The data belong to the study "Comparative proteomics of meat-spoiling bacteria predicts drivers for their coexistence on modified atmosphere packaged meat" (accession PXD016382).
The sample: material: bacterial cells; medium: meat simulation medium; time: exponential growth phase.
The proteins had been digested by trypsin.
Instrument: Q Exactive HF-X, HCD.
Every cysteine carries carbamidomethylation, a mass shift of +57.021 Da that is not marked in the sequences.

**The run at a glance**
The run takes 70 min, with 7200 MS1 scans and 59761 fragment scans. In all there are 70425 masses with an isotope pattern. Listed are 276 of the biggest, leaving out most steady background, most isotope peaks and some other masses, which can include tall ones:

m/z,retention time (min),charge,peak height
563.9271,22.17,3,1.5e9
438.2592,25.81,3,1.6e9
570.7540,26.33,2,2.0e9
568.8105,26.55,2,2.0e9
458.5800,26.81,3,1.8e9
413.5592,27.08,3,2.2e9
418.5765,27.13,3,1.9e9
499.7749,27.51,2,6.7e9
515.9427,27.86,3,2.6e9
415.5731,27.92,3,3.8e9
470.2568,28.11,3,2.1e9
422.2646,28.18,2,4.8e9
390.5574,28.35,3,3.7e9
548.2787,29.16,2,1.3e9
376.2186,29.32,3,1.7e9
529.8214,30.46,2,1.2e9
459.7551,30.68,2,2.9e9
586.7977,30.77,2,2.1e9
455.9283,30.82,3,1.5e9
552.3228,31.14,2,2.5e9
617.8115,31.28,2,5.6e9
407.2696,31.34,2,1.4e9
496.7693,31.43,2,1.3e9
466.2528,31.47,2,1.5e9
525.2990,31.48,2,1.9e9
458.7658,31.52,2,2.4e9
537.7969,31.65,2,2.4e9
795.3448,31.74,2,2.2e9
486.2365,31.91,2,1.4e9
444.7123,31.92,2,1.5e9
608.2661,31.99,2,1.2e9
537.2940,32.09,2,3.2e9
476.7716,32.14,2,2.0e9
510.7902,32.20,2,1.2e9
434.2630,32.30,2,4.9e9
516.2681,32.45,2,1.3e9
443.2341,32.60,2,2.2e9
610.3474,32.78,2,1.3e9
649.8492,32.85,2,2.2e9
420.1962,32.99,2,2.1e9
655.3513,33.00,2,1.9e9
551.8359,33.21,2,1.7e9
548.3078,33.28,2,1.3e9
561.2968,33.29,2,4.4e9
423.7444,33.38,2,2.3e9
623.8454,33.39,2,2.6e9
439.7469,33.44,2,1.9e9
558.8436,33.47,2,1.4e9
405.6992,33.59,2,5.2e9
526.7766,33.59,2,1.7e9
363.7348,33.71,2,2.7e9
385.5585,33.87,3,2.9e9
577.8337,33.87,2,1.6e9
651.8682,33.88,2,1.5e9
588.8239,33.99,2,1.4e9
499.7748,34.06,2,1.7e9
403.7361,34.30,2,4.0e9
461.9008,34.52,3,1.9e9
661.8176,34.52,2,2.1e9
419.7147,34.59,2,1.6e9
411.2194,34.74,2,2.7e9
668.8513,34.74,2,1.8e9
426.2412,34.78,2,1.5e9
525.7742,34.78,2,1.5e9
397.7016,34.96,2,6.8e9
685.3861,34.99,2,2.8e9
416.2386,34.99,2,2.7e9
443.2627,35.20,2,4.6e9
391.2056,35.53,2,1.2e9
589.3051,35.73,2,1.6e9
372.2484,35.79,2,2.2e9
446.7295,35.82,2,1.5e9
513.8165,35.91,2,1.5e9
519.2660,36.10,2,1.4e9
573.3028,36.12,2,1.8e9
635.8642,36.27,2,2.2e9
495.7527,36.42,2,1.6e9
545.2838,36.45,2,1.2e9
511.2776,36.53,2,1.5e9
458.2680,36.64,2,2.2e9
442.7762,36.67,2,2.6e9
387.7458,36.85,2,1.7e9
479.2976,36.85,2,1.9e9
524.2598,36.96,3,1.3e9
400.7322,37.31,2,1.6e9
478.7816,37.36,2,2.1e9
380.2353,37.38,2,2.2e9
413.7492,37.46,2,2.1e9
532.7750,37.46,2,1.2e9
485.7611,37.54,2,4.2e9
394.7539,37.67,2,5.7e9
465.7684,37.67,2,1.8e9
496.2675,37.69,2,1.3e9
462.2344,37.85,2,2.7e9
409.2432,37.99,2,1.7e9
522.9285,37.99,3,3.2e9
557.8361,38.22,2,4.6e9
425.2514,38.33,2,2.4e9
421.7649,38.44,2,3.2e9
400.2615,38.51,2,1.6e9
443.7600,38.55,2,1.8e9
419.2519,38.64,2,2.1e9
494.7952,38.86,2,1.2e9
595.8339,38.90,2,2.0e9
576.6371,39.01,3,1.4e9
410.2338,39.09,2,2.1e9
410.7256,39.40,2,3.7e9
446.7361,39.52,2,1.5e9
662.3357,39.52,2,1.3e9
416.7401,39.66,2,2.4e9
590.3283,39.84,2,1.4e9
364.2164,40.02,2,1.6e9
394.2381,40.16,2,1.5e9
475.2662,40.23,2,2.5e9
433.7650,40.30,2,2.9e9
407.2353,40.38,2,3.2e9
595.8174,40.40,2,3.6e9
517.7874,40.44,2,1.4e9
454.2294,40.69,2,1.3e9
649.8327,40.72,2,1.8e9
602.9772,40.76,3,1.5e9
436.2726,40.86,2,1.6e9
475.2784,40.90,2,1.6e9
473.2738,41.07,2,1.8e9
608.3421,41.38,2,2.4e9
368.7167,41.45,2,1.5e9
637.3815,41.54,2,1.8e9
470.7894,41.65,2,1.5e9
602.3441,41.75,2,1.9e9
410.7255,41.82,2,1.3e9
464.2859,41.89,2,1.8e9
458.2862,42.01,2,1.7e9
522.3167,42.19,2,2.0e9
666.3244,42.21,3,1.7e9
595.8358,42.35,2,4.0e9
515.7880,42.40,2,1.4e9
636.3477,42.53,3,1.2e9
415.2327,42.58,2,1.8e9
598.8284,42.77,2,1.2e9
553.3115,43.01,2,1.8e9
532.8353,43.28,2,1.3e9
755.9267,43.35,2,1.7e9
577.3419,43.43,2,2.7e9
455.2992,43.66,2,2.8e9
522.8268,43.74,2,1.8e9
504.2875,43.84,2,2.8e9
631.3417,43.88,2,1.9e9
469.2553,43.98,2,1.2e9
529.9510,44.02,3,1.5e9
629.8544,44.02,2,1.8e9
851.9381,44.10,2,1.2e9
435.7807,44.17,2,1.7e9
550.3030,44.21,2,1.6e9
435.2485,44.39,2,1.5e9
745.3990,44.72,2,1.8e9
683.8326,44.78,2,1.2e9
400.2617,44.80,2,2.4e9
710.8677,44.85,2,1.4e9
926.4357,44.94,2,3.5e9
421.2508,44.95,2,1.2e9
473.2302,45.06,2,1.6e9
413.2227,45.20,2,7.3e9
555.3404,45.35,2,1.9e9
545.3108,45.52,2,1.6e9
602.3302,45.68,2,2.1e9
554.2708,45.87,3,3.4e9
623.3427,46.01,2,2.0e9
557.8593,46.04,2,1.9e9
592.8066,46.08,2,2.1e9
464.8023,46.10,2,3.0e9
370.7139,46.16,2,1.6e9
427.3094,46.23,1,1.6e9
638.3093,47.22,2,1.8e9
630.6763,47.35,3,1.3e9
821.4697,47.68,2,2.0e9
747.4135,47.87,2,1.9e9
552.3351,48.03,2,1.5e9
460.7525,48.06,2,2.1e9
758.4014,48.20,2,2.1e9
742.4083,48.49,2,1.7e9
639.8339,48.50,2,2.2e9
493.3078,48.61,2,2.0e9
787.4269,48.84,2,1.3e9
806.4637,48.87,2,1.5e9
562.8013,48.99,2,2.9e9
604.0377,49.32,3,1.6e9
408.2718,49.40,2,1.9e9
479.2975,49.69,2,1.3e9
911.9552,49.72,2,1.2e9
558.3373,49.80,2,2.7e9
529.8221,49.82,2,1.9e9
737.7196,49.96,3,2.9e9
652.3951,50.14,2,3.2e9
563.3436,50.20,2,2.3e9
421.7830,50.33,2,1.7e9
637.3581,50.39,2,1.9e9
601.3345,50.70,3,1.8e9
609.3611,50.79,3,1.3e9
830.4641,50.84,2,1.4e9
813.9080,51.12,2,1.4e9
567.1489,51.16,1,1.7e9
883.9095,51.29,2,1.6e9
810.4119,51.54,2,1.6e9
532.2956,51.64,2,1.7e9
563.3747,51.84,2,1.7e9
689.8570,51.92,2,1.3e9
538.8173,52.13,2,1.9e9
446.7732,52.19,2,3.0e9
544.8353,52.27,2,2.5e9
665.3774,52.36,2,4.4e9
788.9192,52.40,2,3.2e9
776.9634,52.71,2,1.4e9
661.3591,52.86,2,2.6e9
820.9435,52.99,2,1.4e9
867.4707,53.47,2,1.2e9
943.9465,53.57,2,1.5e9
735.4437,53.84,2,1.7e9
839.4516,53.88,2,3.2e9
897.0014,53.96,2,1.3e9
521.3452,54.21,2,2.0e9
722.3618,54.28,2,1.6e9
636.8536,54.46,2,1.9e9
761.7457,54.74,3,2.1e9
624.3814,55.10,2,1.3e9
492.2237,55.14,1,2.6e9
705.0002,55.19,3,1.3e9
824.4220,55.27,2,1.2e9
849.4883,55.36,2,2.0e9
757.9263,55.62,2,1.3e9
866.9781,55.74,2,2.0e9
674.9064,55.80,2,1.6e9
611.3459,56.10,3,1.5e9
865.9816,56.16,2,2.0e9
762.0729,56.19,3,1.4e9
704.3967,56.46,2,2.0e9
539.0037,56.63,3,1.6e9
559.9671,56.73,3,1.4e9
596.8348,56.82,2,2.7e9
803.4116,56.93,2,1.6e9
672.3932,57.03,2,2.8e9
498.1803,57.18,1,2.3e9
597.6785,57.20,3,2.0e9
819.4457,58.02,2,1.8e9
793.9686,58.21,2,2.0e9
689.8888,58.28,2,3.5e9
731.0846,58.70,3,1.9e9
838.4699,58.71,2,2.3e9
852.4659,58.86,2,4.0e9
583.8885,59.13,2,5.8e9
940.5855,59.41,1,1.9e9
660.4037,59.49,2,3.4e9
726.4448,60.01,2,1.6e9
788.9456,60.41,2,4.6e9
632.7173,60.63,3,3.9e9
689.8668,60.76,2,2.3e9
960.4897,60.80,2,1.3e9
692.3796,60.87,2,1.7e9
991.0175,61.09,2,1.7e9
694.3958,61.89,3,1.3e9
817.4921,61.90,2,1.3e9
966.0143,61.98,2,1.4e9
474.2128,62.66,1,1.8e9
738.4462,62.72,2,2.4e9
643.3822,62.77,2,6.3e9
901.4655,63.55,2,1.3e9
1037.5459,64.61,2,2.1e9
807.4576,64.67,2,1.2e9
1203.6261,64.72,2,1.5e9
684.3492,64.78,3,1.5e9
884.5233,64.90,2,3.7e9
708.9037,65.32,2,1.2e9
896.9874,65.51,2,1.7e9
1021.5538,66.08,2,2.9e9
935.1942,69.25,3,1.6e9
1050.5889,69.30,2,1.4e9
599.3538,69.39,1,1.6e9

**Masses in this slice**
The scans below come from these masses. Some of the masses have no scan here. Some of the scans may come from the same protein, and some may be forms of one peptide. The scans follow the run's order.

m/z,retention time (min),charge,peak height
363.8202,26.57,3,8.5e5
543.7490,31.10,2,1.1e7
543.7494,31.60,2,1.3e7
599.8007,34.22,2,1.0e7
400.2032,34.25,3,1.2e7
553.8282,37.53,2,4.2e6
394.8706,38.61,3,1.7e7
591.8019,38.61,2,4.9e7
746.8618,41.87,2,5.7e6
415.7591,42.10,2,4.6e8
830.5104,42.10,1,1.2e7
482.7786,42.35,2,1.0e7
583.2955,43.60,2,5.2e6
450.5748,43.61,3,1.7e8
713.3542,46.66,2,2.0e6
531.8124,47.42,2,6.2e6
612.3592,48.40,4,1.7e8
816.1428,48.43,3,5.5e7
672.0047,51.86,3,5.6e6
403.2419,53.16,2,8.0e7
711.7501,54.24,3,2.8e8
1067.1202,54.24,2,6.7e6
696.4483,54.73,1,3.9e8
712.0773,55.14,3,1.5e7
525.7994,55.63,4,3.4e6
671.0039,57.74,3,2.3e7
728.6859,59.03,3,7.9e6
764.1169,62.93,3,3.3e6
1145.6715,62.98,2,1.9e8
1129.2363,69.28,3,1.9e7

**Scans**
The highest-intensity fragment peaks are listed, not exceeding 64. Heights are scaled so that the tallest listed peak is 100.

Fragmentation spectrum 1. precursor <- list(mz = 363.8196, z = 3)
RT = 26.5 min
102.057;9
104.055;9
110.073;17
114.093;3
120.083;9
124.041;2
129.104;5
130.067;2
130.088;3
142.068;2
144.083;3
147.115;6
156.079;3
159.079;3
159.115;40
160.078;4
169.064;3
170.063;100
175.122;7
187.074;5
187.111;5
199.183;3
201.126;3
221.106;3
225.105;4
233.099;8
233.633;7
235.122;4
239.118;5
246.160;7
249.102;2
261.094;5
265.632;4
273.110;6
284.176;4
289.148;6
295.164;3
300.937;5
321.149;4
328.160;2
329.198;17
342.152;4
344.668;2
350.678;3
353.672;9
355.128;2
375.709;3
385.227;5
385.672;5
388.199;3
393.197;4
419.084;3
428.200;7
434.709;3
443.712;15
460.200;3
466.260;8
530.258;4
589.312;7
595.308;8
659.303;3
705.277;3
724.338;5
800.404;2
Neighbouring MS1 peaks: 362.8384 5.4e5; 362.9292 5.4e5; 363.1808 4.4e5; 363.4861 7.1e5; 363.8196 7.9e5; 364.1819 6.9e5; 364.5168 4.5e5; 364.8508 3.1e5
Fragment annotation: nothing assigned
Likeliest peptide: none found

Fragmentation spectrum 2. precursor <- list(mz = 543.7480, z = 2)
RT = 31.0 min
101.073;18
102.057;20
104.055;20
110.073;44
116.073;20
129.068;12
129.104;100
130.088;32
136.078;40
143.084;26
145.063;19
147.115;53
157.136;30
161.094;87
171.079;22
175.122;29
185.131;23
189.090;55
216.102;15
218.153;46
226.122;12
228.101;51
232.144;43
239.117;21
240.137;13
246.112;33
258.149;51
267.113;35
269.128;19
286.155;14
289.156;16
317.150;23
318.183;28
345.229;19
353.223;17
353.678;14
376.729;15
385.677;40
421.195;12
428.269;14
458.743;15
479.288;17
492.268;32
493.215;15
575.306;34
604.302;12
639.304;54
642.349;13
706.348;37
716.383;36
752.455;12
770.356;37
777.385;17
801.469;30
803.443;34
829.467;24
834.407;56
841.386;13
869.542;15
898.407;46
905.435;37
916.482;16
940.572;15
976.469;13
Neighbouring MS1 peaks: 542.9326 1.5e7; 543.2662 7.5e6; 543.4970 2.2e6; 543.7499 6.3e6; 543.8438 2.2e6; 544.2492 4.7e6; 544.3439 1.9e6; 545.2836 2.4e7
Fragment annotation:
* 175.12 = y1
* 232.14 = y2
* 345.23 = y3
* 492.27 = y4
* 639.30 = y5
* 385.68 = y6++
* 841.39 = y7
* 421.20 = y7++
* 898.41 = y8
* 189.09 = b2
* 246.11 = b3
* 317.15 = b4
* 428.27 = y4-CH4SO
* 575.31 = y5-CH4SO
* 706.35 = y6-CH4SO
* 353.68 = y6-CH4SO++
* 777.39 = y7-CH4SO
* 834.41 = y8-CH4SO
* 171.08 = b2-H2O
* 228.10 = b3-H2O
* 161.09 = a2
* 289.16 = a4
* 216.10 = int(SGA)
* 104.06 = imm M
Likeliest peptide: TSGAMM[+15.9949]M[+15.9949]LGR
Posterior probability: 98%
Protein: Phosphate acetyltransferase (pta, A0A1D2L2U4)

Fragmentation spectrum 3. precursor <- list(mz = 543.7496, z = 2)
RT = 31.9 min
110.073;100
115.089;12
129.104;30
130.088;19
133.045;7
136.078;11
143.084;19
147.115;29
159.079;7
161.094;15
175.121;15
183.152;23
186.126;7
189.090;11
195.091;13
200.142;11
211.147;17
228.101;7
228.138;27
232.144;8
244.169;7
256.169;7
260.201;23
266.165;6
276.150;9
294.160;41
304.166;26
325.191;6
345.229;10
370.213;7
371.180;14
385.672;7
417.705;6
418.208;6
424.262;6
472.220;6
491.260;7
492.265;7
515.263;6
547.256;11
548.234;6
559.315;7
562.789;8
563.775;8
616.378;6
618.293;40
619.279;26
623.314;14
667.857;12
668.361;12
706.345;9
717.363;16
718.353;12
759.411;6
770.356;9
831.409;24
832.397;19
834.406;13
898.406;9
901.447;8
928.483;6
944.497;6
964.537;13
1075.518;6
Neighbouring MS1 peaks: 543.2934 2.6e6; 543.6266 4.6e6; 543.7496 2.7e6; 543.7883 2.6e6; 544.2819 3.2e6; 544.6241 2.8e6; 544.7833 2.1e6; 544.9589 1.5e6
The same precursor as scan 2. A modification may sit on another residue here, which would move the fragments between the two sites. Recurring here: that scan's b2, y1, y2, y3, y4 and y8.
Fragment annotation:
* 175.12 = y1
* 232.14 = y2
* 345.23 = y3
* 492.27 = y4
* 623.31 = y5
* 898.41 = y8
* 189.09 = b2
* 706.35 = y6-CH4SO
* 834.41 = y8-CH4SO
* 228.10 = b3-H2O
* 161.09 = a2
Likeliest peptide: TSGAM[+15.9949]MM[+15.9949]LGR
Posterior probability: 80%
Other contenders: TSGAM[+15.9949]M[+15.9949]MLGR [10%]
Protein: Phosphate acetyltransferase (pta, A0A1D2L2U4)
Likely co-fragmented peptide: AALNVAENER (2+, m/z 543.79): b2 143.08, b3 256.17, y2 304.17, b4 370.21, y3 418.21, y4 547.26, y5 618.29, y6 717.36, y7 831.41, y8 944.50

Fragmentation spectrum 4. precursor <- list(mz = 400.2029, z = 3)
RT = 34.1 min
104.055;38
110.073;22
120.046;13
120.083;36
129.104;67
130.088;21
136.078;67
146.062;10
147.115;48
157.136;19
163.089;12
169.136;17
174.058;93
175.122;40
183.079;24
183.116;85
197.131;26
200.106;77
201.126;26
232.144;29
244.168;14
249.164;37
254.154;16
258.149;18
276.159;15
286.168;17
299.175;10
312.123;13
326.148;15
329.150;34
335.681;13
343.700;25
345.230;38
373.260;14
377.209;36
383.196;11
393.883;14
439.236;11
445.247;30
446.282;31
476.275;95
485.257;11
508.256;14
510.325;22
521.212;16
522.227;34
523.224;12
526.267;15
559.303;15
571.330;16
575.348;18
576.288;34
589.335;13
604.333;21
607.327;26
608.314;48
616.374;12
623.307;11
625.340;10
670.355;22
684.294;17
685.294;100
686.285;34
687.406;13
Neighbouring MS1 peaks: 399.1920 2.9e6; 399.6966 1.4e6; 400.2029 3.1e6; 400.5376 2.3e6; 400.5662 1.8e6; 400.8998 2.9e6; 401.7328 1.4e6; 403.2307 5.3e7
Compared with scan 2, the neutral mass is about 112.11 Da heavier. Recurring here: scan 2's y1, y2 and y3.
Fragment annotation:
* 175.12 = y1
* 232.14 = y2
* 345.23 = y3
* 476.28 = y4
* 623.31 = y5
* 445.25 = b5
* 576.29 = b6
* 299.18 = b3-H2O
* 104.06 = imm M
Likeliest peptide: KTSGAMM[+15.9949]MLGR
Posterior probability: 85%
Protein: Phosphate acetyltransferase (pta, A0A1D2L2U4)
Likely co-fragmented peptide: TSHISVVVTEK (3+, m/z 400.57): y1 147.12, y2 276.16, b3 326.15, y3 377.21, b4 439.24, b5 526.27, y5 575.35, b6 625.34

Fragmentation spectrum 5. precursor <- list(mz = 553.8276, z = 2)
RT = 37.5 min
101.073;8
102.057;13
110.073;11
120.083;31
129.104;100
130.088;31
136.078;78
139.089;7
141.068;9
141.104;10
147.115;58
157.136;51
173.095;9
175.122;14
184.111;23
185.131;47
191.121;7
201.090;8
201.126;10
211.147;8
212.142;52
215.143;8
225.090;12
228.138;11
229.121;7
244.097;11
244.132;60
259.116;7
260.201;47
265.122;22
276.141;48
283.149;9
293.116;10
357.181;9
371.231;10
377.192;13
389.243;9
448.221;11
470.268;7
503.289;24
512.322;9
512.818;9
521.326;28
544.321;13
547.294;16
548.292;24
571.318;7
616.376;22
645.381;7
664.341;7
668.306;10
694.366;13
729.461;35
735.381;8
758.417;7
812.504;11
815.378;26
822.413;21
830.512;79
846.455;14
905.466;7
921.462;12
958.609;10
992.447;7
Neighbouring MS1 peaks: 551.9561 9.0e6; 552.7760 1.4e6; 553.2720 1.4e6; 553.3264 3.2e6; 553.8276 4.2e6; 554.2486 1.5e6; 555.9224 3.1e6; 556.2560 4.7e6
Fragment annotation:
* 147.12 = y1
* 260.20 = y2
* 389.24 = y3
* 503.29 = y4
* 616.38 = y5
* 729.46 = y6
* 830.51 = y7
* 958.61 = y8
* 276.14 = b2
* 377.19 = b3
* 846.46 = b7
* 129.10 = y1-H2O
* 130.09 = y1-NH3
* 371.23 = y3-H2O
* 812.50 = y7-H2O
* 212.14 = b2-CH4SO
* 259.12 = b2-NH3
* 521.33 = precursor-CH4SO++
* 544.32 = precursor-H2O++
* 357.18 = int(INE)
* 470.27 = int(LINE)
* 102.06 = imm E
Likeliest peptide: M[+15.9949]KTLINELK selected as M+1
Posterior probability: 99%
Protein: Phosphate acetyltransferase (pta, A0A1D2L2U4)

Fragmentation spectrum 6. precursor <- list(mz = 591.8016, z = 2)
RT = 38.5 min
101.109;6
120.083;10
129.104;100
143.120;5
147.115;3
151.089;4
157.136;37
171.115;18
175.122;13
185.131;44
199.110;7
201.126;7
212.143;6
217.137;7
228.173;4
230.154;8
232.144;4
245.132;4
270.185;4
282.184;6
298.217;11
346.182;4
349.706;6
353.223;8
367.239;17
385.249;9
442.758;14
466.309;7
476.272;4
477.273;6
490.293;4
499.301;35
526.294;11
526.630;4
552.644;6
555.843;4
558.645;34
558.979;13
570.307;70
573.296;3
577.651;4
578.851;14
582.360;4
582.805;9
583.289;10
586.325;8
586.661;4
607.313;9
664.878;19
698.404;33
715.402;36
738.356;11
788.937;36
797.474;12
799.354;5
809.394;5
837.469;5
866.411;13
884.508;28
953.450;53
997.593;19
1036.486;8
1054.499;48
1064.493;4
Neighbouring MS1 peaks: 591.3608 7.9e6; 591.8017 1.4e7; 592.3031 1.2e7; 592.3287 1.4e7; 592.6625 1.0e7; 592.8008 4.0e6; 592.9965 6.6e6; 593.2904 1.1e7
Relative to scan 4, this peptide measures about 16.00 Da lighter. Recurring here: that scan's y1, y2 and y4. Moved by the same mass: scan 4's y5 to 607.31.
Fragment annotation:
* 175.12 = y1
* 232.14 = y2
* 476.27 = y4
* 607.31 = y5
* 738.36 = y6
* 809.39 = y7
* 866.41 = y8
* 953.45 = y9
* 1054.50 = y10
* 230.15 = b2
* 1036.49 = y10-H2O
* 212.14 = b2-H2O
* 101.11 = a1
* 583.29 = precursor-NH3++
Likeliest peptide: KTSGAMMMLGR
Posterior probability: 99%
Protein: Phosphate acetyltransferase (pta, A0A1D2L2U4)

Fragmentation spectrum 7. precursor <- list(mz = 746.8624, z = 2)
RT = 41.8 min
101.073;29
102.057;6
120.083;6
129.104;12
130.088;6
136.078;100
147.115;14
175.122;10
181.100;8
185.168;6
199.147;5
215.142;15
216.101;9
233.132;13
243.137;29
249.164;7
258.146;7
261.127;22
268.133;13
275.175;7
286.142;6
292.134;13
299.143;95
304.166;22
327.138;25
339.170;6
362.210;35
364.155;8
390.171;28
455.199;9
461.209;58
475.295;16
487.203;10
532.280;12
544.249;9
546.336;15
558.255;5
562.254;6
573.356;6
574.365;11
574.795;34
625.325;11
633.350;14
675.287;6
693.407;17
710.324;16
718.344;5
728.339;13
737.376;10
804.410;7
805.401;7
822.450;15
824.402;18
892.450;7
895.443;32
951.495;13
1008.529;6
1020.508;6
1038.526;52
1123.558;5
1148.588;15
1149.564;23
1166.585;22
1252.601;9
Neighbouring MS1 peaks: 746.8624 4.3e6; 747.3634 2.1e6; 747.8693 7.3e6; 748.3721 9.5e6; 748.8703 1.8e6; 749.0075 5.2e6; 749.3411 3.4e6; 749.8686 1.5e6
Fragment annotation:
* 147.12 = y1
* 275.18 = y2
* 362.21 = y3
* 475.30 = y4
* 546.34 = y5
* 693.41 = y6
* 822.45 = y7
* 951.50 = y8
* 1038.53 = y9
* 1166.59 = y10
* 327.14 = b2
* 455.20 = b3
* 129.10 = y1-H2O
* 130.09 = y1-NH3
* 258.15 = y2-NH3
* 1020.51 = y9-H2O
* 1148.59 = y10-H2O
* 1149.56 = y10-NH3
* 574.80 = y10-H2O++
* 299.14 = a2
* 216.10 = int(QS)
* 292.13 = int(YQ)
* 101.07 = imm Q
* 102.06 = imm E
* 120.08 = imm F
* 136.08 = imm Y
Likeliest peptide: YYQSEEFALSQK
Posterior probability: 99%
Protein: ABC transporter permease (CNY62_04610, A0A1D2LV05)

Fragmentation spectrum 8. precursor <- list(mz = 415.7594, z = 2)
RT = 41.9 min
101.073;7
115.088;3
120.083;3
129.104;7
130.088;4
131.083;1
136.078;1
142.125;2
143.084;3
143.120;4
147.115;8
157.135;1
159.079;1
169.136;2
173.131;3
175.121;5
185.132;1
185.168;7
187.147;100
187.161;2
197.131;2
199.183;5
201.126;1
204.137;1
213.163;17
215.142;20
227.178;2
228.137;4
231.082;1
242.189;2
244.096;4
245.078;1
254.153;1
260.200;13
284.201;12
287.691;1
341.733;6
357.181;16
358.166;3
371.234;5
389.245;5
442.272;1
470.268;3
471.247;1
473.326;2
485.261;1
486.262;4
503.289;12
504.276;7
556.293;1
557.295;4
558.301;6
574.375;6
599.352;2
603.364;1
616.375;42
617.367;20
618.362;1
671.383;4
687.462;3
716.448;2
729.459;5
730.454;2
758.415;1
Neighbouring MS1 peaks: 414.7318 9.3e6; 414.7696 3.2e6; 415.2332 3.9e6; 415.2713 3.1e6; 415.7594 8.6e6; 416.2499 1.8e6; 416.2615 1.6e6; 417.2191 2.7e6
Fragment annotation:
* 147.12 = y1
* 260.20 = y2
* 389.25 = y3
* 503.29 = y4
* 616.38 = y5
* 729.46 = y6
* 215.14 = b2
* 442.27 = b4
* 129.10 = y1-H2O
* 130.09 = y1-NH3
* 242.19 = y2-H2O
* 371.23 = y3-H2O
* 486.26 = y4-NH3
* 599.35 = y5-NH3
* 197.13 = b2-H2O
* 187.15 = a2
* 199.18 = int(LI-CO)
* 227.18 = int(LI)
* 228.14 = int(IN)
* 244.10 = int(NE)
* 357.18 = int(INE)
* 470.27 = int(LINE)
Likeliest peptide: TLINELK
Posterior probability: 99%
Protein: Phosphate acetyltransferase (pta, A0A1D2L2U4)

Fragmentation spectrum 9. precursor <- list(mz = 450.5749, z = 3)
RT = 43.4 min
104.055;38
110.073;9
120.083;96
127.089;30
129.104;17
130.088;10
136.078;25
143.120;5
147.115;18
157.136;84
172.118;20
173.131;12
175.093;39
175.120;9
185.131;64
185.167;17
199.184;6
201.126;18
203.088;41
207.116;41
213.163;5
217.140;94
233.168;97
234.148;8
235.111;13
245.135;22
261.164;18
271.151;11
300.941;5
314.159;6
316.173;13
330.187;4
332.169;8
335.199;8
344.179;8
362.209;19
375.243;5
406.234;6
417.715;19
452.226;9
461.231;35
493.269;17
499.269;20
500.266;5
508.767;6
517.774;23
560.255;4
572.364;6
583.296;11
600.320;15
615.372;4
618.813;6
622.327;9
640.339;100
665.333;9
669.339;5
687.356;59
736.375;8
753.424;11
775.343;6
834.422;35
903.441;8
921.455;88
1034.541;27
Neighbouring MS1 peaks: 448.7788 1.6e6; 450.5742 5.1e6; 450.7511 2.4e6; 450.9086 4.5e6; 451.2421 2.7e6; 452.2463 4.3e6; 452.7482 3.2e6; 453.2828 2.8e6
Fragment annotation:
* 147.12 = y1
* 362.21 = y4
* 499.27 = y5
* 600.32 = y6
* 687.36 = y7
* 344.18 = y7++
* 834.42 = y8
* 417.72 = y8++
* 921.46 = y9
* 461.23 = y9++
* 1034.54 = y10
* 517.77 = y10++
* 583.30 = y11++
* 618.81 = y12++
* 185.13 = b2
* 316.17 = b3
* 129.10 = y1-H2O
* 130.09 = y1-NH3
* 201.13 = y2-NH3
* 669.34 = y7-H2O
* 903.44 = y9-H2O
* 452.23 = y9-H2O++
* 508.77 = y10-H2O++
* 157.14 = a2
* 175.09 = int(AM-CO)
* 203.09 = int(AM)
* 207.12 = int(SF-CO)
* 217.14 = int(ML-CO)
* 235.11 = int(SF)
* 245.14 = int(ML)
* 314.16 = int(MLS-H2O)
* 332.17 = int(MLS)
* 104.06 = imm M
* 110.07 = imm H
* 120.08 = imm F
Likeliest peptide: IAMLSFSTHGSAK
Posterior probability: 99%
Protein: Phosphate acetyltransferase (pta, A0A1D2L2U4)
Likely co-fragmented peptide: FIFSATSK (2+, m/z 450.75): y2 234.15, b2 261.16, y3 335.20, y4 406.23, y5 493.27, y6 640.34, y7 753.42

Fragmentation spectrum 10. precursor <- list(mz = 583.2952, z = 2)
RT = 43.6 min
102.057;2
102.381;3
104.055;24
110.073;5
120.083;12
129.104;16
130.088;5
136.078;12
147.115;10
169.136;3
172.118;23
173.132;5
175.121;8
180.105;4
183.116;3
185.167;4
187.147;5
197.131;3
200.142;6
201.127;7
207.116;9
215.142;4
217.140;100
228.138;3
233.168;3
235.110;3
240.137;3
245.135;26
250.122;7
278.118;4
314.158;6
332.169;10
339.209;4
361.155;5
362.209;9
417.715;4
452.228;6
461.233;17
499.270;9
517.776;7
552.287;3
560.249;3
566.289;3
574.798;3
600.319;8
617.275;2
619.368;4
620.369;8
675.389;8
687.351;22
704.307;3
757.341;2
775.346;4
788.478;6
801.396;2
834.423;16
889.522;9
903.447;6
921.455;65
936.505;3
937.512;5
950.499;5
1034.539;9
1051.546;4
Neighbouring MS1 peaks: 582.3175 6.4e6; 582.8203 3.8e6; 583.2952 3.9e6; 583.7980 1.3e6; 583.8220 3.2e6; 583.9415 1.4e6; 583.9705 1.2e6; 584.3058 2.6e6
Relative to scan 9, this peptide measures about 184.13 Da lighter. The two peak together, so the shorter may have broken off the longer in the ion source. Shared peaks include that scan's y6, y7, y8, y8++, y9, y9++, y10 and y10++.
Fragment annotation:
* 147.12 = y1
* 362.21 = y4
* 499.27 = y5
* 600.32 = y6
* 687.35 = y7
* 834.42 = y8
* 417.72 = y8++
* 921.46 = y9
* 461.23 = y9++
* 1034.54 = y10
* 517.78 = y10++
* 245.14 = b2
* 332.17 = b3
* 129.10 = y1-H2O
* 130.09 = y1-NH3
* 200.14 = y2-H2O
* 201.13 = y2-NH3
* 903.45 = y9-H2O
* 452.23 = y9-H2O++
* 314.16 = b3-H2O
* 217.14 = a2
* 207.12 = int(SF-CO)
* 235.11 = int(SF)
* 104.06 = imm M
* 110.07 = imm H
* 120.08 = imm F
Likeliest peptide: MLSFSTHGSAK
Posterior probability: 99%
Protein: Phosphate acetyltransferase (pta, A0A1D2L2U4)

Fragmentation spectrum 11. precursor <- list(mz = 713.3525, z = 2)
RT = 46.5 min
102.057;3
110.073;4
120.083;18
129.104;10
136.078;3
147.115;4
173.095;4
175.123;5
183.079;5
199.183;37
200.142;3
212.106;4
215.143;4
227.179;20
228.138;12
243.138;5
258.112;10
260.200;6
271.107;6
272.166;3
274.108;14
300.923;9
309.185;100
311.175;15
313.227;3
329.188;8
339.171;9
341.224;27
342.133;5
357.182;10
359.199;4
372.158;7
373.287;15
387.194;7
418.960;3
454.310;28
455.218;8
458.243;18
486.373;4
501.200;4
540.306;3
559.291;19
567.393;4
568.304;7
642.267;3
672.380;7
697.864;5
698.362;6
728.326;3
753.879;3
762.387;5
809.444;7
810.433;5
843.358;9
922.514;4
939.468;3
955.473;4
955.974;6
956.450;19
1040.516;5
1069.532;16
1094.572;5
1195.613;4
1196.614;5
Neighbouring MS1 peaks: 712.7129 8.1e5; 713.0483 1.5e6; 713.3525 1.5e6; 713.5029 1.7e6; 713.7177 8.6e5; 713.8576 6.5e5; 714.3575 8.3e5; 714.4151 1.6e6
Fragment annotation:
* 271.11 = y2
* 372.16 = y3
* 501.20 = y4
* 728.33 = y6
* 843.36 = y7
* 956.45 = y8
* 1069.53 = y9
* 258.11 = b3
* 357.18 = b4
* 183.08 = b2-H2O
* 339.17 = b4-H2O
* 102.06 = a1
* 173.10 = a2
* 329.19 = a4
* 110.07 = imm H
Likeliest peptide: EAGVIIDNIETHD
Posterior probability: 99%
Protein: Phosphate acetyltransferase (pta, A0A1D2L2U4)

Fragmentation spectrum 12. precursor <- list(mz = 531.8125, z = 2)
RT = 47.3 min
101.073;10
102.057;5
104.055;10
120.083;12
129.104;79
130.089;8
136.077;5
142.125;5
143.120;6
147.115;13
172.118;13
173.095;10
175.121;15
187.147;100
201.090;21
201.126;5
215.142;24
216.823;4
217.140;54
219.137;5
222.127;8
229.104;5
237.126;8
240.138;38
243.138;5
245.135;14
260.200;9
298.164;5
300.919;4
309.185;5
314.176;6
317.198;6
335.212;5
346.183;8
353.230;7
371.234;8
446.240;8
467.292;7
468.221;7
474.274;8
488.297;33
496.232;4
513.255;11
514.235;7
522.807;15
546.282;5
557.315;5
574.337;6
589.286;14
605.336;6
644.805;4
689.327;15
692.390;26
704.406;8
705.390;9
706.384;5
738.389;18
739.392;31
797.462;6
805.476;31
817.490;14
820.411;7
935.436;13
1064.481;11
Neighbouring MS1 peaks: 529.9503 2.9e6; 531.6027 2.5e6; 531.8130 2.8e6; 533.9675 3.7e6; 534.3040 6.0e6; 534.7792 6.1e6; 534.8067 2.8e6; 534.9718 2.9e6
Fragment annotation:
* 147.12 = y1
* 260.20 = y2
* 488.30 = y4
* 692.39 = y6
* 805.48 = y7
* 467.29 = y8++
* 371.23 = b3
* 129.10 = y1-H2O
* 130.09 = y1-NH3
* 240.14 = b2-H2O
* 557.32 = b5-H2O
* 102.06 = a1
* 522.81 = precursor-H2O++
* 104.06 = imm M
* 120.08 = imm F
Likeliest peptide: EKLGFPMLK
Posterior probability: 99%
Protein: Glycine--tRNA ligase alpha subunit (glyQ, A0A1D2K7X4)

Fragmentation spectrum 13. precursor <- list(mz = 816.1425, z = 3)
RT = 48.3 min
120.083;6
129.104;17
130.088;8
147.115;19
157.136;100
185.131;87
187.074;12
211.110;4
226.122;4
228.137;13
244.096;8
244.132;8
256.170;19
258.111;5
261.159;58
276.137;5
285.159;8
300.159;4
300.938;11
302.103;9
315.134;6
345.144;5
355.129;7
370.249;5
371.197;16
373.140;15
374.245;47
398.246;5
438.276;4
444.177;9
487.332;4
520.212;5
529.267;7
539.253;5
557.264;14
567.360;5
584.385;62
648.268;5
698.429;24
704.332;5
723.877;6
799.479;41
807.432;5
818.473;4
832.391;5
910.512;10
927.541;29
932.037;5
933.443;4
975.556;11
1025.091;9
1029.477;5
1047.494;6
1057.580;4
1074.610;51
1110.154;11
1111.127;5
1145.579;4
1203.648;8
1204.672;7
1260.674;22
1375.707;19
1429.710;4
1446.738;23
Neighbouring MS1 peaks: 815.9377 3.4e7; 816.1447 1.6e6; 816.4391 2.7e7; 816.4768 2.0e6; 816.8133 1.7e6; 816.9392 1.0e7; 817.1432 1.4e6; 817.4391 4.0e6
Fragment annotation:
* 147.12 = y1
* 818.47 = y15++
* 932.04 = y18++
* 975.56 = y19++
* 1025.09 = y20++
* 1110.15 = y22++
* 228.14 = b2
* 285.16 = b3
* 398.25 = b4
* 129.10 = y1-H2O
* 130.09 = y1-NH3
* 211.11 = b2-NH3
* 370.25 = a4
Likeliest peptide: VQGLVSGAVHSTGDTVRPALQIIK
Posterior probability: 90%
Protein: Phosphate acetyltransferase (pta, A0A1D2L2U4)

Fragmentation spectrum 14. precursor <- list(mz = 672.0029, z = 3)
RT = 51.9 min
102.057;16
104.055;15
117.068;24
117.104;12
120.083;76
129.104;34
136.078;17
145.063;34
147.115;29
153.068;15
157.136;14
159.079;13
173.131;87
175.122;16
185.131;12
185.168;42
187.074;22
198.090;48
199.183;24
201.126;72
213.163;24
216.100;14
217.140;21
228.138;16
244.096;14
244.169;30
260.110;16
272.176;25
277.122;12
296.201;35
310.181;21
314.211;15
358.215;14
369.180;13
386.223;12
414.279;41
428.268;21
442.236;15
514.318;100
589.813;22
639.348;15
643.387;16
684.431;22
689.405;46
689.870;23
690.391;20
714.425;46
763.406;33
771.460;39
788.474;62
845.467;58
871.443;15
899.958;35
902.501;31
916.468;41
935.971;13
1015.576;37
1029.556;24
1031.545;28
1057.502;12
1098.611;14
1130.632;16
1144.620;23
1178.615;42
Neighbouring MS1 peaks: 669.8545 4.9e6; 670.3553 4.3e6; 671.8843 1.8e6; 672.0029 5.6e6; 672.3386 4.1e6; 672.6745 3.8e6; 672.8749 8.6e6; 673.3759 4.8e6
Fragment annotation:
* 147.12 = y1
* 514.32 = y4
* 684.43 = y6
* 771.46 = y7
* 902.50 = y8
* 1031.55 = y9
* 1178.62 = y10
* 589.81 = y10++
* 639.35 = y11++
* 689.87 = y12++
* 763.41 = y13++
* 871.44 = y15++
* 899.96 = y16++
* 145.06 = b2
* 216.10 = b3
* 129.10 = y1-H2O
* 198.09 = b3-H2O
* 117.07 = a2
* 102.06 = imm E
* 104.06 = imm M
* 120.08 = imm F
Likeliest peptide: GSAGSEFTVFEMSGIPNRK
Posterior probability: 99%
Protein: Ring-cleaving dioxygenase (CNY62_07685, A0A291BYJ5)
Likely co-fragmented peptide: LVDNIVGGLSTVR (2+, m/z 671.90): y1 175.12, b2 213.16, b4 442.24, y7 689.41, y8 788.47, y11 1130.63

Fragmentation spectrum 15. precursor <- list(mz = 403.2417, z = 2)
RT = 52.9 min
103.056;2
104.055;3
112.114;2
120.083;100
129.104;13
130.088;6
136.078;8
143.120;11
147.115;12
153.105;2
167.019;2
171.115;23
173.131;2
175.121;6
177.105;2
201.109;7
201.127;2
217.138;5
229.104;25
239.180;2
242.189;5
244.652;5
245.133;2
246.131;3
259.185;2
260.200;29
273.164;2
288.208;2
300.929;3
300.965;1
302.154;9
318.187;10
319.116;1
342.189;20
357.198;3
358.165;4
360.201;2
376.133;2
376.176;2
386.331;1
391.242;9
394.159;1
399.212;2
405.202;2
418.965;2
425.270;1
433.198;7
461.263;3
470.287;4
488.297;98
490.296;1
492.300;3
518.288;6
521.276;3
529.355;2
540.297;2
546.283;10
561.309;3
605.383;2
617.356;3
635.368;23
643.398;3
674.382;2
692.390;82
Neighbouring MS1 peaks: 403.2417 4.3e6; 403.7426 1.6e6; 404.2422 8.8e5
Against scan 12, the neutral mass is about 257.14 Da lighter. The peaks in common include that scan's y1, y2, y4 and y6.
Fragment annotation:
* 147.12 = y1
* 260.20 = y2
* 391.24 = y3
* 488.30 = y4
* 244.65 = y4++
* 635.37 = y5
* 692.39 = y6
* 171.12 = b2
* 318.19 = b3
* 546.28 = b5
* 129.10 = y1-H2O
* 130.09 = y1-NH3
* 242.19 = y2-H2O
* 470.29 = y4-H2O
* 153.11 = b2-H2O
* 143.12 = a2
* 518.29 = a5
* 201.11 = int(PM-CO)
* 217.14 = int(FP-CO)
* 229.10 = int(PM)
* 245.13 = int(FP)
* 302.15 = int(GFP)
* 342.19 = int(PML)
* 376.18 = int(FPM)
* 433.20 = int(GFPM)
* 104.06 = imm M
* 120.08 = imm F
Likeliest peptide: LGFPMLK
Posterior probability: 99%
Protein: Glycine--tRNA ligase alpha subunit (glyQ, A0A1D2K7X4)

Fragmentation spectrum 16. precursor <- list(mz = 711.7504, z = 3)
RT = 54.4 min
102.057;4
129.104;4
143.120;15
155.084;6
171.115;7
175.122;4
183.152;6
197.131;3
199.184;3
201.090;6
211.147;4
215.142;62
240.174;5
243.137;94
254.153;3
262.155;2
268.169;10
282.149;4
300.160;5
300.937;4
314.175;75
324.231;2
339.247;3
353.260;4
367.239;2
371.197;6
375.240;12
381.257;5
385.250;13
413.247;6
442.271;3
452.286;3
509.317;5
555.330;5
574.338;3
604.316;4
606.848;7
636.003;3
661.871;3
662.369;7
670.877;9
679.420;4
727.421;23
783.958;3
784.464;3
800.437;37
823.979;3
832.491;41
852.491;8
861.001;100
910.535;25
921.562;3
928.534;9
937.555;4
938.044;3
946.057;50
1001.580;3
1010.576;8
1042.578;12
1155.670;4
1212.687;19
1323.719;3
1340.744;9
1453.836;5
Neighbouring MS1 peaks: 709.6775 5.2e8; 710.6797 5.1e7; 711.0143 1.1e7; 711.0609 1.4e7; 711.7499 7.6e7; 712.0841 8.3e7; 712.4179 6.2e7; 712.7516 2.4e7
Fragment annotation:
* 175.12 = y1
* 262.16 = y2
* 375.24 = y3
* 604.32 = y5
* 800.44 = y7
* 928.53 = y8
* 1042.58 = y9
* 1155.67 = y10
* 1212.69 = y11
* 606.85 = y11++
* 1340.74 = y12
* 670.88 = y12++
* 1453.84 = y13
* 727.42 = y13++
* 783.96 = y14++
* 832.49 = y15++
* 861.00 = y16++
* 910.54 = y17++
* 946.06 = y18++
* 1010.58 = y19++
* 243.14 = b2
* 314.18 = b3
* 413.25 = b4
* 921.56 = b9
* 1323.72 = y12-NH3
* 661.87 = y12-H2O++
* 662.37 = y12-NH3++
* 823.98 = y15-NH3++
* 852.49 = y16-NH3++
* 1001.58 = y19-H2O++
* 215.14 = a2
* 385.25 = a4
* 143.12 = int(AV-CO)
* 155.08 = int(GP)
* 171.12 = int(AV)
* 183.15 = int(PI-CO)
* 197.13 = int(PV)
* 201.09 = int(EA)
* 211.15 = int(PI)
* 254.15 = int(VGP)
* 268.17 = int(GPI)
* 282.15 = int(EAV-H2O)
* 300.16 = int(EAV)
* 324.23 = int(PIL)
* 367.24 = int(VGPI)
* 381.26 = int(GPIL)
* 509.32 = int(PILQG)
* 102.06 = imm E
* 784.46 = y14++ isotope
Likeliest peptide: LEAVGPILQGLNKPVNDLSR
Posterior probability: 99%
Protein: Phosphate acetyltransferase (pta, A0A1D2L2U4)

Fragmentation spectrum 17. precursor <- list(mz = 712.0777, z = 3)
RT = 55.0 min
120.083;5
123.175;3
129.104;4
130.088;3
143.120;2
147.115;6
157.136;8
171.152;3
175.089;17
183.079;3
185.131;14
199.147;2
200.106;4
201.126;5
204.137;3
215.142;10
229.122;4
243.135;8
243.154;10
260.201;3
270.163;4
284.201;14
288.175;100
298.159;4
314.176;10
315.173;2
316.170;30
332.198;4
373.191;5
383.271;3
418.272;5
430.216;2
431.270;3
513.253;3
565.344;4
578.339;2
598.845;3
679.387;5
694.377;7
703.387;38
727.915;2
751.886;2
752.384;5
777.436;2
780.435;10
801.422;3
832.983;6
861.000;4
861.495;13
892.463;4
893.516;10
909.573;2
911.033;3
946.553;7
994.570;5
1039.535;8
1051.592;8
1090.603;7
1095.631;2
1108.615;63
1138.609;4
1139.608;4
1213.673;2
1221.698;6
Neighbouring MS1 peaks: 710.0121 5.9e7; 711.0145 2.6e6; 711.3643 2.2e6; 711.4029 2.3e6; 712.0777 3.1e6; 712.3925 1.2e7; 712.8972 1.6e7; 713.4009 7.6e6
Relative to scan 16, the neutral mass is about 0.98 Da heavier. Recurring here: scan 16's b2 and b3. Shifted by that mass, divided by the ion's charge: that scan's y7 to 801.42, y11 to 1213.67, y13++ to 727.92, y15++ to 832.98, y16++ to 861.50.
Fragment annotation:
* 801.42 = y7
* 1213.67 = y11
* 727.92 = y13++
* 832.98 = y15++
* 861.50 = y16++
* 911.03 = y17++
* 946.55 = y18++
* 243.14 = b2
* 314.18 = b3
* 215.14 = a2
Likeliest peptide: LEAVGPILQGLNKPVN[+0.9840]DLSR
Posterior probability: 65%
Other contenders: LEAVGPILQGLN[+0.9840]KPVNDLSR [5%]
Protein: Phosphate acetyltransferase (pta, A0A1D2L2U4), if the peptide is right

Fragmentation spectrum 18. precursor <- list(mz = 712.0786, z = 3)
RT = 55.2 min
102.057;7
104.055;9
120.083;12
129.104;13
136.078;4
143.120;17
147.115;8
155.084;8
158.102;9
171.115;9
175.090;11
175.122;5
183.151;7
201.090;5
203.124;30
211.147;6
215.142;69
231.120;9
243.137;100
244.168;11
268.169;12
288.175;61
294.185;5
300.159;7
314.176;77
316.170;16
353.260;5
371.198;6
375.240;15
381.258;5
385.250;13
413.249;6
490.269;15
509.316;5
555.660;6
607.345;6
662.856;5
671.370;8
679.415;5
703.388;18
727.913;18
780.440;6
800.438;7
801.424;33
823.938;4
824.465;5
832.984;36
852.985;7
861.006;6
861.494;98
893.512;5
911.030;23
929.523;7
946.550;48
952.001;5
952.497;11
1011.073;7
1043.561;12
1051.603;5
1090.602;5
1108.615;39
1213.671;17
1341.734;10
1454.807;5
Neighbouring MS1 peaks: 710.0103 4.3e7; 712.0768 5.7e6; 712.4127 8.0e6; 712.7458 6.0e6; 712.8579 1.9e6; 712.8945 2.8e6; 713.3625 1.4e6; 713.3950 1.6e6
Against scan 16, this peptide measures about 0.98 Da heavier. Shared peaks include that scan's b2, b3, b4, y1 and y3. Moved by the same mass, divided by the ion's charge: scan 16's y7 to 801.42, y8 to 929.52, y9 to 1043.56, y11 to 1213.67, y11++ to 607.35.
Fragment annotation:
* 175.12 = y1
* 375.24 = y3
* 490.27 = y4
* 801.42 = y7
* 929.52 = y8
* 1043.56 = y9
* 1213.67 = y11
* 607.35 = y11++
* 1341.73 = y12
* 671.37 = y12++
* 1454.81 = y13
* 727.91 = y13++
* 832.98 = y15++
* 861.49 = y16++
* 911.03 = y17++
* 946.55 = y18++
* 1011.07 = y19++
* 243.14 = b2
* 314.18 = b3
* 413.25 = b4
* 662.86 = y12-NH3++
* 824.47 = y15-NH3++
* 852.99 = y16-NH3++
* 215.14 = a2
* 385.25 = a4
* 143.12 = int(AV-CO)
* 155.08 = int(GP)
* 171.12 = int(AV)
* 183.15 = int(PI-CO)
* 201.09 = int(EA)
* 211.15 = int(PI)
* 268.17 = int(GPI)
* 300.16 = int(EAV)
* 381.26 = int(GPIL)
* 509.32 = int(PILQG)
* 102.06 = imm E
Likeliest peptide: LEAVGPILQGLNKPVN[+0.9840]DLSR
Posterior probability: 75%
Other contenders: LEAVGPILQGLN[+0.9840]KPVNDLSR [10%]
Protein: Phosphate acetyltransferase (pta, A0A1D2L2U4)

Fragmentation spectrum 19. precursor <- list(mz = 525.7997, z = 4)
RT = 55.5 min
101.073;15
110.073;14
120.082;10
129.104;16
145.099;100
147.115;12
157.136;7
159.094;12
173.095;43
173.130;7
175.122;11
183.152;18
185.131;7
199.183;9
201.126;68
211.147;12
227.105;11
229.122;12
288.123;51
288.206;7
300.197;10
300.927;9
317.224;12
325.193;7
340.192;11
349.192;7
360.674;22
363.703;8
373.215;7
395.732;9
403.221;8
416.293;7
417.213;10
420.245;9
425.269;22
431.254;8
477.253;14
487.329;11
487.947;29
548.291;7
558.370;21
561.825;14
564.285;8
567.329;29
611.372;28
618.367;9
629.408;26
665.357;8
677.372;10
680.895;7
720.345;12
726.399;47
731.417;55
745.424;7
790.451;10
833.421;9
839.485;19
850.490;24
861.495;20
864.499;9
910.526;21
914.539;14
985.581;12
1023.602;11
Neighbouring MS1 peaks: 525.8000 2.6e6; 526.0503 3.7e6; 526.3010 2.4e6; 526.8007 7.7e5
Fragment annotation:
* 175.12 = y1
* 288.21 = y2
* 425.27 = y3
* 611.37 = y5
* 726.40 = y6
* 363.70 = y6++
* 839.49 = y7
* 420.25 = y7++
* 910.53 = y8
* 1023.60 = y9
* 680.90 = y12++
* 745.42 = y13++
* 850.49 = y15++
* 567.33 = y15+++
* 173.10 = b2
* 288.12 = b3
* 145.10 = a2
* 157.14 = int(LA-CO)
* 173.13 = int(SI-CO)
* 183.15 = int(IP-CO)
* 185.13 = int(LA)
* 201.13 = int(SI)
* 211.15 = int(IP)
* 229.12 = int(DI)
* 340.19 = int(PIE)
* 477.25 = int(PIEH)
* 564.29 = int(PIEHS)
* 677.37 = int(PIEHSI)
* 110.07 = imm H
Likeliest peptide: TADIPIEHSILAIDSVHLR
Posterior probability: 99%
Protein: Ring-cleaving dioxygenase (CNY62_07685, A0A291BYJ5)

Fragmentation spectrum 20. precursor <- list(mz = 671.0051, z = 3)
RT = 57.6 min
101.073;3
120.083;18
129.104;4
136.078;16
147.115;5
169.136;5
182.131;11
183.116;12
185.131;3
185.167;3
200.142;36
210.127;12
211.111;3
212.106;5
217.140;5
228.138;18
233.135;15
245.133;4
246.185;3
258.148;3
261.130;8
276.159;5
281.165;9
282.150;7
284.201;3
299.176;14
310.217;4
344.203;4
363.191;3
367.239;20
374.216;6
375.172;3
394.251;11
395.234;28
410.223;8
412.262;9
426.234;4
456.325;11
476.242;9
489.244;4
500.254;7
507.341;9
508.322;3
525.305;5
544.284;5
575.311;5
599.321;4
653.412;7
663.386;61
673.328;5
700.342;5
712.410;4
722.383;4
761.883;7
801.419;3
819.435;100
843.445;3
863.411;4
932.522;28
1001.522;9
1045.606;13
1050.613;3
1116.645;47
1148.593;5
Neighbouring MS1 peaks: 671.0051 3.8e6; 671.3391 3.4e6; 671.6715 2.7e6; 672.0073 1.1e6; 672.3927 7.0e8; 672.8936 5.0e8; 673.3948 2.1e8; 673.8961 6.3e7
Fragment annotation:
* 147.12 = y1
* 363.19 = y3
* 500.25 = y4
* 599.32 = y5
* 712.41 = y6
* 843.45 = y7
* 1001.52 = y9
* 1148.59 = y10
* 761.88 = y13++
* 261.13 = b2
* 374.22 = b3
* 489.24 = b4
* 700.34 = b6
* 863.41 = b7
* 129.10 = y1-H2O
* 310.22 = b3-CH4SO
* 233.14 = a2
* 120.08 = imm F
* 136.08 = imm Y
Likeliest peptide: M[+15.9949]LLDPNYFGTMLVHTDK
Posterior probability: 99%
Protein: Phosphate acetyltransferase (pta, A0A1D2L2U4)

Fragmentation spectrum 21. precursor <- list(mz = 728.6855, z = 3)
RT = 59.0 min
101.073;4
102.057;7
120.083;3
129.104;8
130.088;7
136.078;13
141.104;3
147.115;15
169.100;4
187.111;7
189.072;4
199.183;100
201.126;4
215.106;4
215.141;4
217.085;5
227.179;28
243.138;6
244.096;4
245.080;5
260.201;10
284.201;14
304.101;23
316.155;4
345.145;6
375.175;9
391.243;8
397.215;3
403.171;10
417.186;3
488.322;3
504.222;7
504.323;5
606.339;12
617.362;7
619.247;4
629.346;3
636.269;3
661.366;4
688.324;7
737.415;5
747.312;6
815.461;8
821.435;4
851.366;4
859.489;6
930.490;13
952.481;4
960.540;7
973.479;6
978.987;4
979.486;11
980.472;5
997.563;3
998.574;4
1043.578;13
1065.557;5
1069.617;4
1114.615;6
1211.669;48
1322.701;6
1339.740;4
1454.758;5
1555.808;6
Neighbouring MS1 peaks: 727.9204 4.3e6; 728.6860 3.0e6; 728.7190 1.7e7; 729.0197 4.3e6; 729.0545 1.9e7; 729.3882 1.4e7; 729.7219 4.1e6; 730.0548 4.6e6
Fragment annotation:
* 147.12 = y1
* 260.20 = y2
* 617.36 = y5
* 859.49 = y7
* 960.54 = y8
* 688.32 = b6
* 129.10 = y1-H2O
* 130.09 = y1-NH3
* 102.06 = imm E
* 136.08 = imm Y
Likeliest peptide: SKDEDLYEDETEIEDLLK
Posterior probability: 90%
Protein: ABC transporter permease (CNY62_04610, A0A1D2LV05)

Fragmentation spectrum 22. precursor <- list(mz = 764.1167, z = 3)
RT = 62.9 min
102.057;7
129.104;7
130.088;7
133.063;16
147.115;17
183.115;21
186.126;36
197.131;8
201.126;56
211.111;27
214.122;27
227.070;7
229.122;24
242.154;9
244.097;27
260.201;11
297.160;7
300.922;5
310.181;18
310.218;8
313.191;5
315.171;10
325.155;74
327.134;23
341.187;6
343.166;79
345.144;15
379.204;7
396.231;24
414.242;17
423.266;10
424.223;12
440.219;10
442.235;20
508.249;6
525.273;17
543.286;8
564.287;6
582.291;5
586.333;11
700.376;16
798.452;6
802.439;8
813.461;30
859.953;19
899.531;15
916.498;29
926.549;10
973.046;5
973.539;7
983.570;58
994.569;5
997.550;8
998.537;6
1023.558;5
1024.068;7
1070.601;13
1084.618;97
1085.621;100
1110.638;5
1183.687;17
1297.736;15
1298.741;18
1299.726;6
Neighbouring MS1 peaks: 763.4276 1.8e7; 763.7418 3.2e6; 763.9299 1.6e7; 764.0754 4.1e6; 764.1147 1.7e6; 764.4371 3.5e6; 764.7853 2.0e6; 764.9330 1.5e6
Fragment annotation:
* 147.12 = y1
* 899.53 = y9
* 1070.60 = y11
* 1183.69 = y12
* 242.15 = b2
* 313.19 = b3
* 442.24 = b4
* 798.45 = b8
* 994.57 = b10
* 129.10 = y1-H2O
* 130.09 = y1-NH3
* 201.13 = y2-NH3
* 424.22 = b4-H2O
* 414.24 = a4
* 102.06 = imm E
Likeliest peptide: LQAEGSVIPVLLGNPEVIAATAK
Posterior probability: 90%
Protein: Phosphate acetyltransferase (pta, A0A1D2L2U4)
Likely co-fragmented peptide: EVNVTGILNYLYK (2+, m/z 763.43): b2 229.12, y2 310.18, b3 343.17, y3 423.27, b5 543.29, y4 586.33, y5 700.38, y6 813.46, y7 926.55, y8 983.57, y9 1084.62, y11 1297.74

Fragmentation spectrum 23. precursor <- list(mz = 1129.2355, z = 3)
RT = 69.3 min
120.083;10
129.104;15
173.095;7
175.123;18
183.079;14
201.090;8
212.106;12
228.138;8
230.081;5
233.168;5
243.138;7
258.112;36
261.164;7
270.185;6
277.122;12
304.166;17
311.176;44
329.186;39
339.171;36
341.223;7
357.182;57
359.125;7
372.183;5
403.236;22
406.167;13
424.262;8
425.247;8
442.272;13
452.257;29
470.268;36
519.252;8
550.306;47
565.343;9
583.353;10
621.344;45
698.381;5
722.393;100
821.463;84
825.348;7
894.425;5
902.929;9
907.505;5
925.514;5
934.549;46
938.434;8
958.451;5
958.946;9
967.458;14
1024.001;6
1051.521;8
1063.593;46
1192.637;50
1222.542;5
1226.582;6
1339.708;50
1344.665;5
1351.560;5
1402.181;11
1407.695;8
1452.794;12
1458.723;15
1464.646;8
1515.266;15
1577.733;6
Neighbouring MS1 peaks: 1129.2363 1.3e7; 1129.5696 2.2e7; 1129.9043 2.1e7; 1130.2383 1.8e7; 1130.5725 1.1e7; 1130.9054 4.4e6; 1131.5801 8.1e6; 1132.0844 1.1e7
Fragment annotation:
* 175.12 = y1
* 304.17 = y2
* 403.24 = y3
* 550.31 = y4
* 621.34 = y5
* 311.18 = y5++
* 722.39 = y6
* 821.46 = y7
* 934.55 = y8
* 1063.59 = y9
* 1192.64 = y10
* 1339.71 = y11
* 1452.79 = y12
* 1344.67 = y23++
* 1402.18 = y24++
* 1458.72 = y25++
* 1515.27 = y26++
* 201.09 = b2
* 258.11 = b3
* 357.18 = b4
* 470.27 = b5
* 583.35 = b6
* 698.38 = b7
* 925.51 = b9
* 1407.70 = b13
* 902.93 = b17++
* 967.46 = b18++
* 1024.00 = b19++
* 1226.58 = b22++
* 183.08 = b2-H2O
* 339.17 = b4-H2O
* 452.26 = b5-H2O
* 565.34 = b6-H2O
* 907.51 = b9-H2O
* 894.43 = b17-NH3++
* 958.45 = b18-H2O++
* 958.95 = b18-NH3++
* 173.10 = a2
* 329.19 = a4
* 442.27 = a5
* 228.14 = int(NI)
* 230.08 = int(DN)
* 233.17 = int(LF-CO)
* 243.14 = int(IE)
* 261.16 = int(LF)
* 270.19 = int(GVI)
* 277.12 = int(FE)
* 341.22 = int(AGVI)
* 359.13 = int(NDE)
* 372.18 = int(EEL)
* 406.17 = int(FEE)
* 519.25 = int(ELFE)
* 120.08 = imm F
Likeliest peptide: EAGVIIDNIETHDPANDELFEELVTAFVER
Posterior probability: 99%
Protein: Phosphate acetyltransferase (pta, A0A1D2L2U4)

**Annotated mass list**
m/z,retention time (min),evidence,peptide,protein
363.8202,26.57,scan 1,unassigned,-
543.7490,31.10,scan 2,TSGAMM[+15.9949]M[+15.9949]LGR,pta
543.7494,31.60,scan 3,TSGAM[+15.9949]MM[+15.9949]LGR (site uncertain),pta
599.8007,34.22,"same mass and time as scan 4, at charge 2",KTSGAMM[+15.9949]MLGR,pta
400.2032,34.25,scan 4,KTSGAMM[+15.9949]MLGR,pta
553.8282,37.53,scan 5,M[+15.9949]KTLINELK selected as M+1,pta
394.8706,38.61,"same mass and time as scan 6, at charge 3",KTSGAMMMLGR,pta
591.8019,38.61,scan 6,KTSGAMMMLGR,pta
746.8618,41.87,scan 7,YYQSEEFALSQK,ABC transporter permease (A0A1D2LV05)
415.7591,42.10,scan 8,TLINELK,pta
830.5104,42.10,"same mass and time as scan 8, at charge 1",TLINELK,pta
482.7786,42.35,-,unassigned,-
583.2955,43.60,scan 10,MLSFSTHGSAK,pta
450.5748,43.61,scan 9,IAMLSFSTHGSAK,pta
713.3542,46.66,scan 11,EAGVIIDNIETHD,pta
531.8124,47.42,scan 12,EKLGFPMLK,glyQ
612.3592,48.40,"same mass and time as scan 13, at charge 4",VQGLVSGAVHSTGDTVRPALQIIK,pta
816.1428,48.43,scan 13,VQGLVSGAVHSTGDTVRPALQIIK,pta
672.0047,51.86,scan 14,GSAGSEFTVFEMSGIPNRK,Ring-cleaving dioxygenase (A0A291BYJ5)
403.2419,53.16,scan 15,LGFPMLK,glyQ
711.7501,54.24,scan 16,LEAVGPILQGLNKPVNDLSR,pta
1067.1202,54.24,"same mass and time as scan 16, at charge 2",LEAVGPILQGLNKPVNDLSR,pta
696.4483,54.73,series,"probably an ethoxylated polymer, in a series 44.026 Da apart in neutral mass",-
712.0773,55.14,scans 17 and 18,LEAVGPILQGLNKPVN[+0.9840]DLSR (site uncertain),pta
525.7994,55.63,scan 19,TADIPIEHSILAIDSVHLR,Ring-cleaving dioxygenase (A0A291BYJ5)
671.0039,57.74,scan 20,M[+15.9949]LLDPNYFGTMLVHTDK,pta
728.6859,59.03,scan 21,SKDEDLYEDETEIEDLLK,ABC transporter permease (A0A1D2LV05)
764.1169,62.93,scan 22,LQAEGSVIPVLLGNPEVIAATAK,pta
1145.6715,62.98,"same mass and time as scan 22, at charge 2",LQAEGSVIPVLLGNPEVIAATAK,pta
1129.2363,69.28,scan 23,EAGVIIDNIETHDPANDELFEELVTAFVER,pta

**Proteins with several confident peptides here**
- Scans 2, 3, 4, 5, 6, 8, 9, 10, 11, 13, 16, 18, 20, 22 and 23: 12 peptides of Phosphate acetyltransferase (pta, A0A1D2L2U4). These scans cover residues 1-9, 36-88, 101-141, 148-158, 198-210 and 285-304 of its 325 residues. Scan 17 may belong here too.
- Scans 7 and 21: 2 peptides of ABC transporter permease (CNY62_04610, A0A1D2LV05). These scans cover residues 45-74 of its 348 residues.
- Scans 12 and 15: 2 peptides of Glycine--tRNA ligase alpha subunit (glyQ, A0A1D2K7X4). These scans cover residues 280-288 of its 291 residues.
- Scans 14 and 19: 2 peptides of Ring-cleaving dioxygenase (CNY62_07685, A0A291BYJ5). These scans cover residues 55-73 and 147-165 of its 319 residues.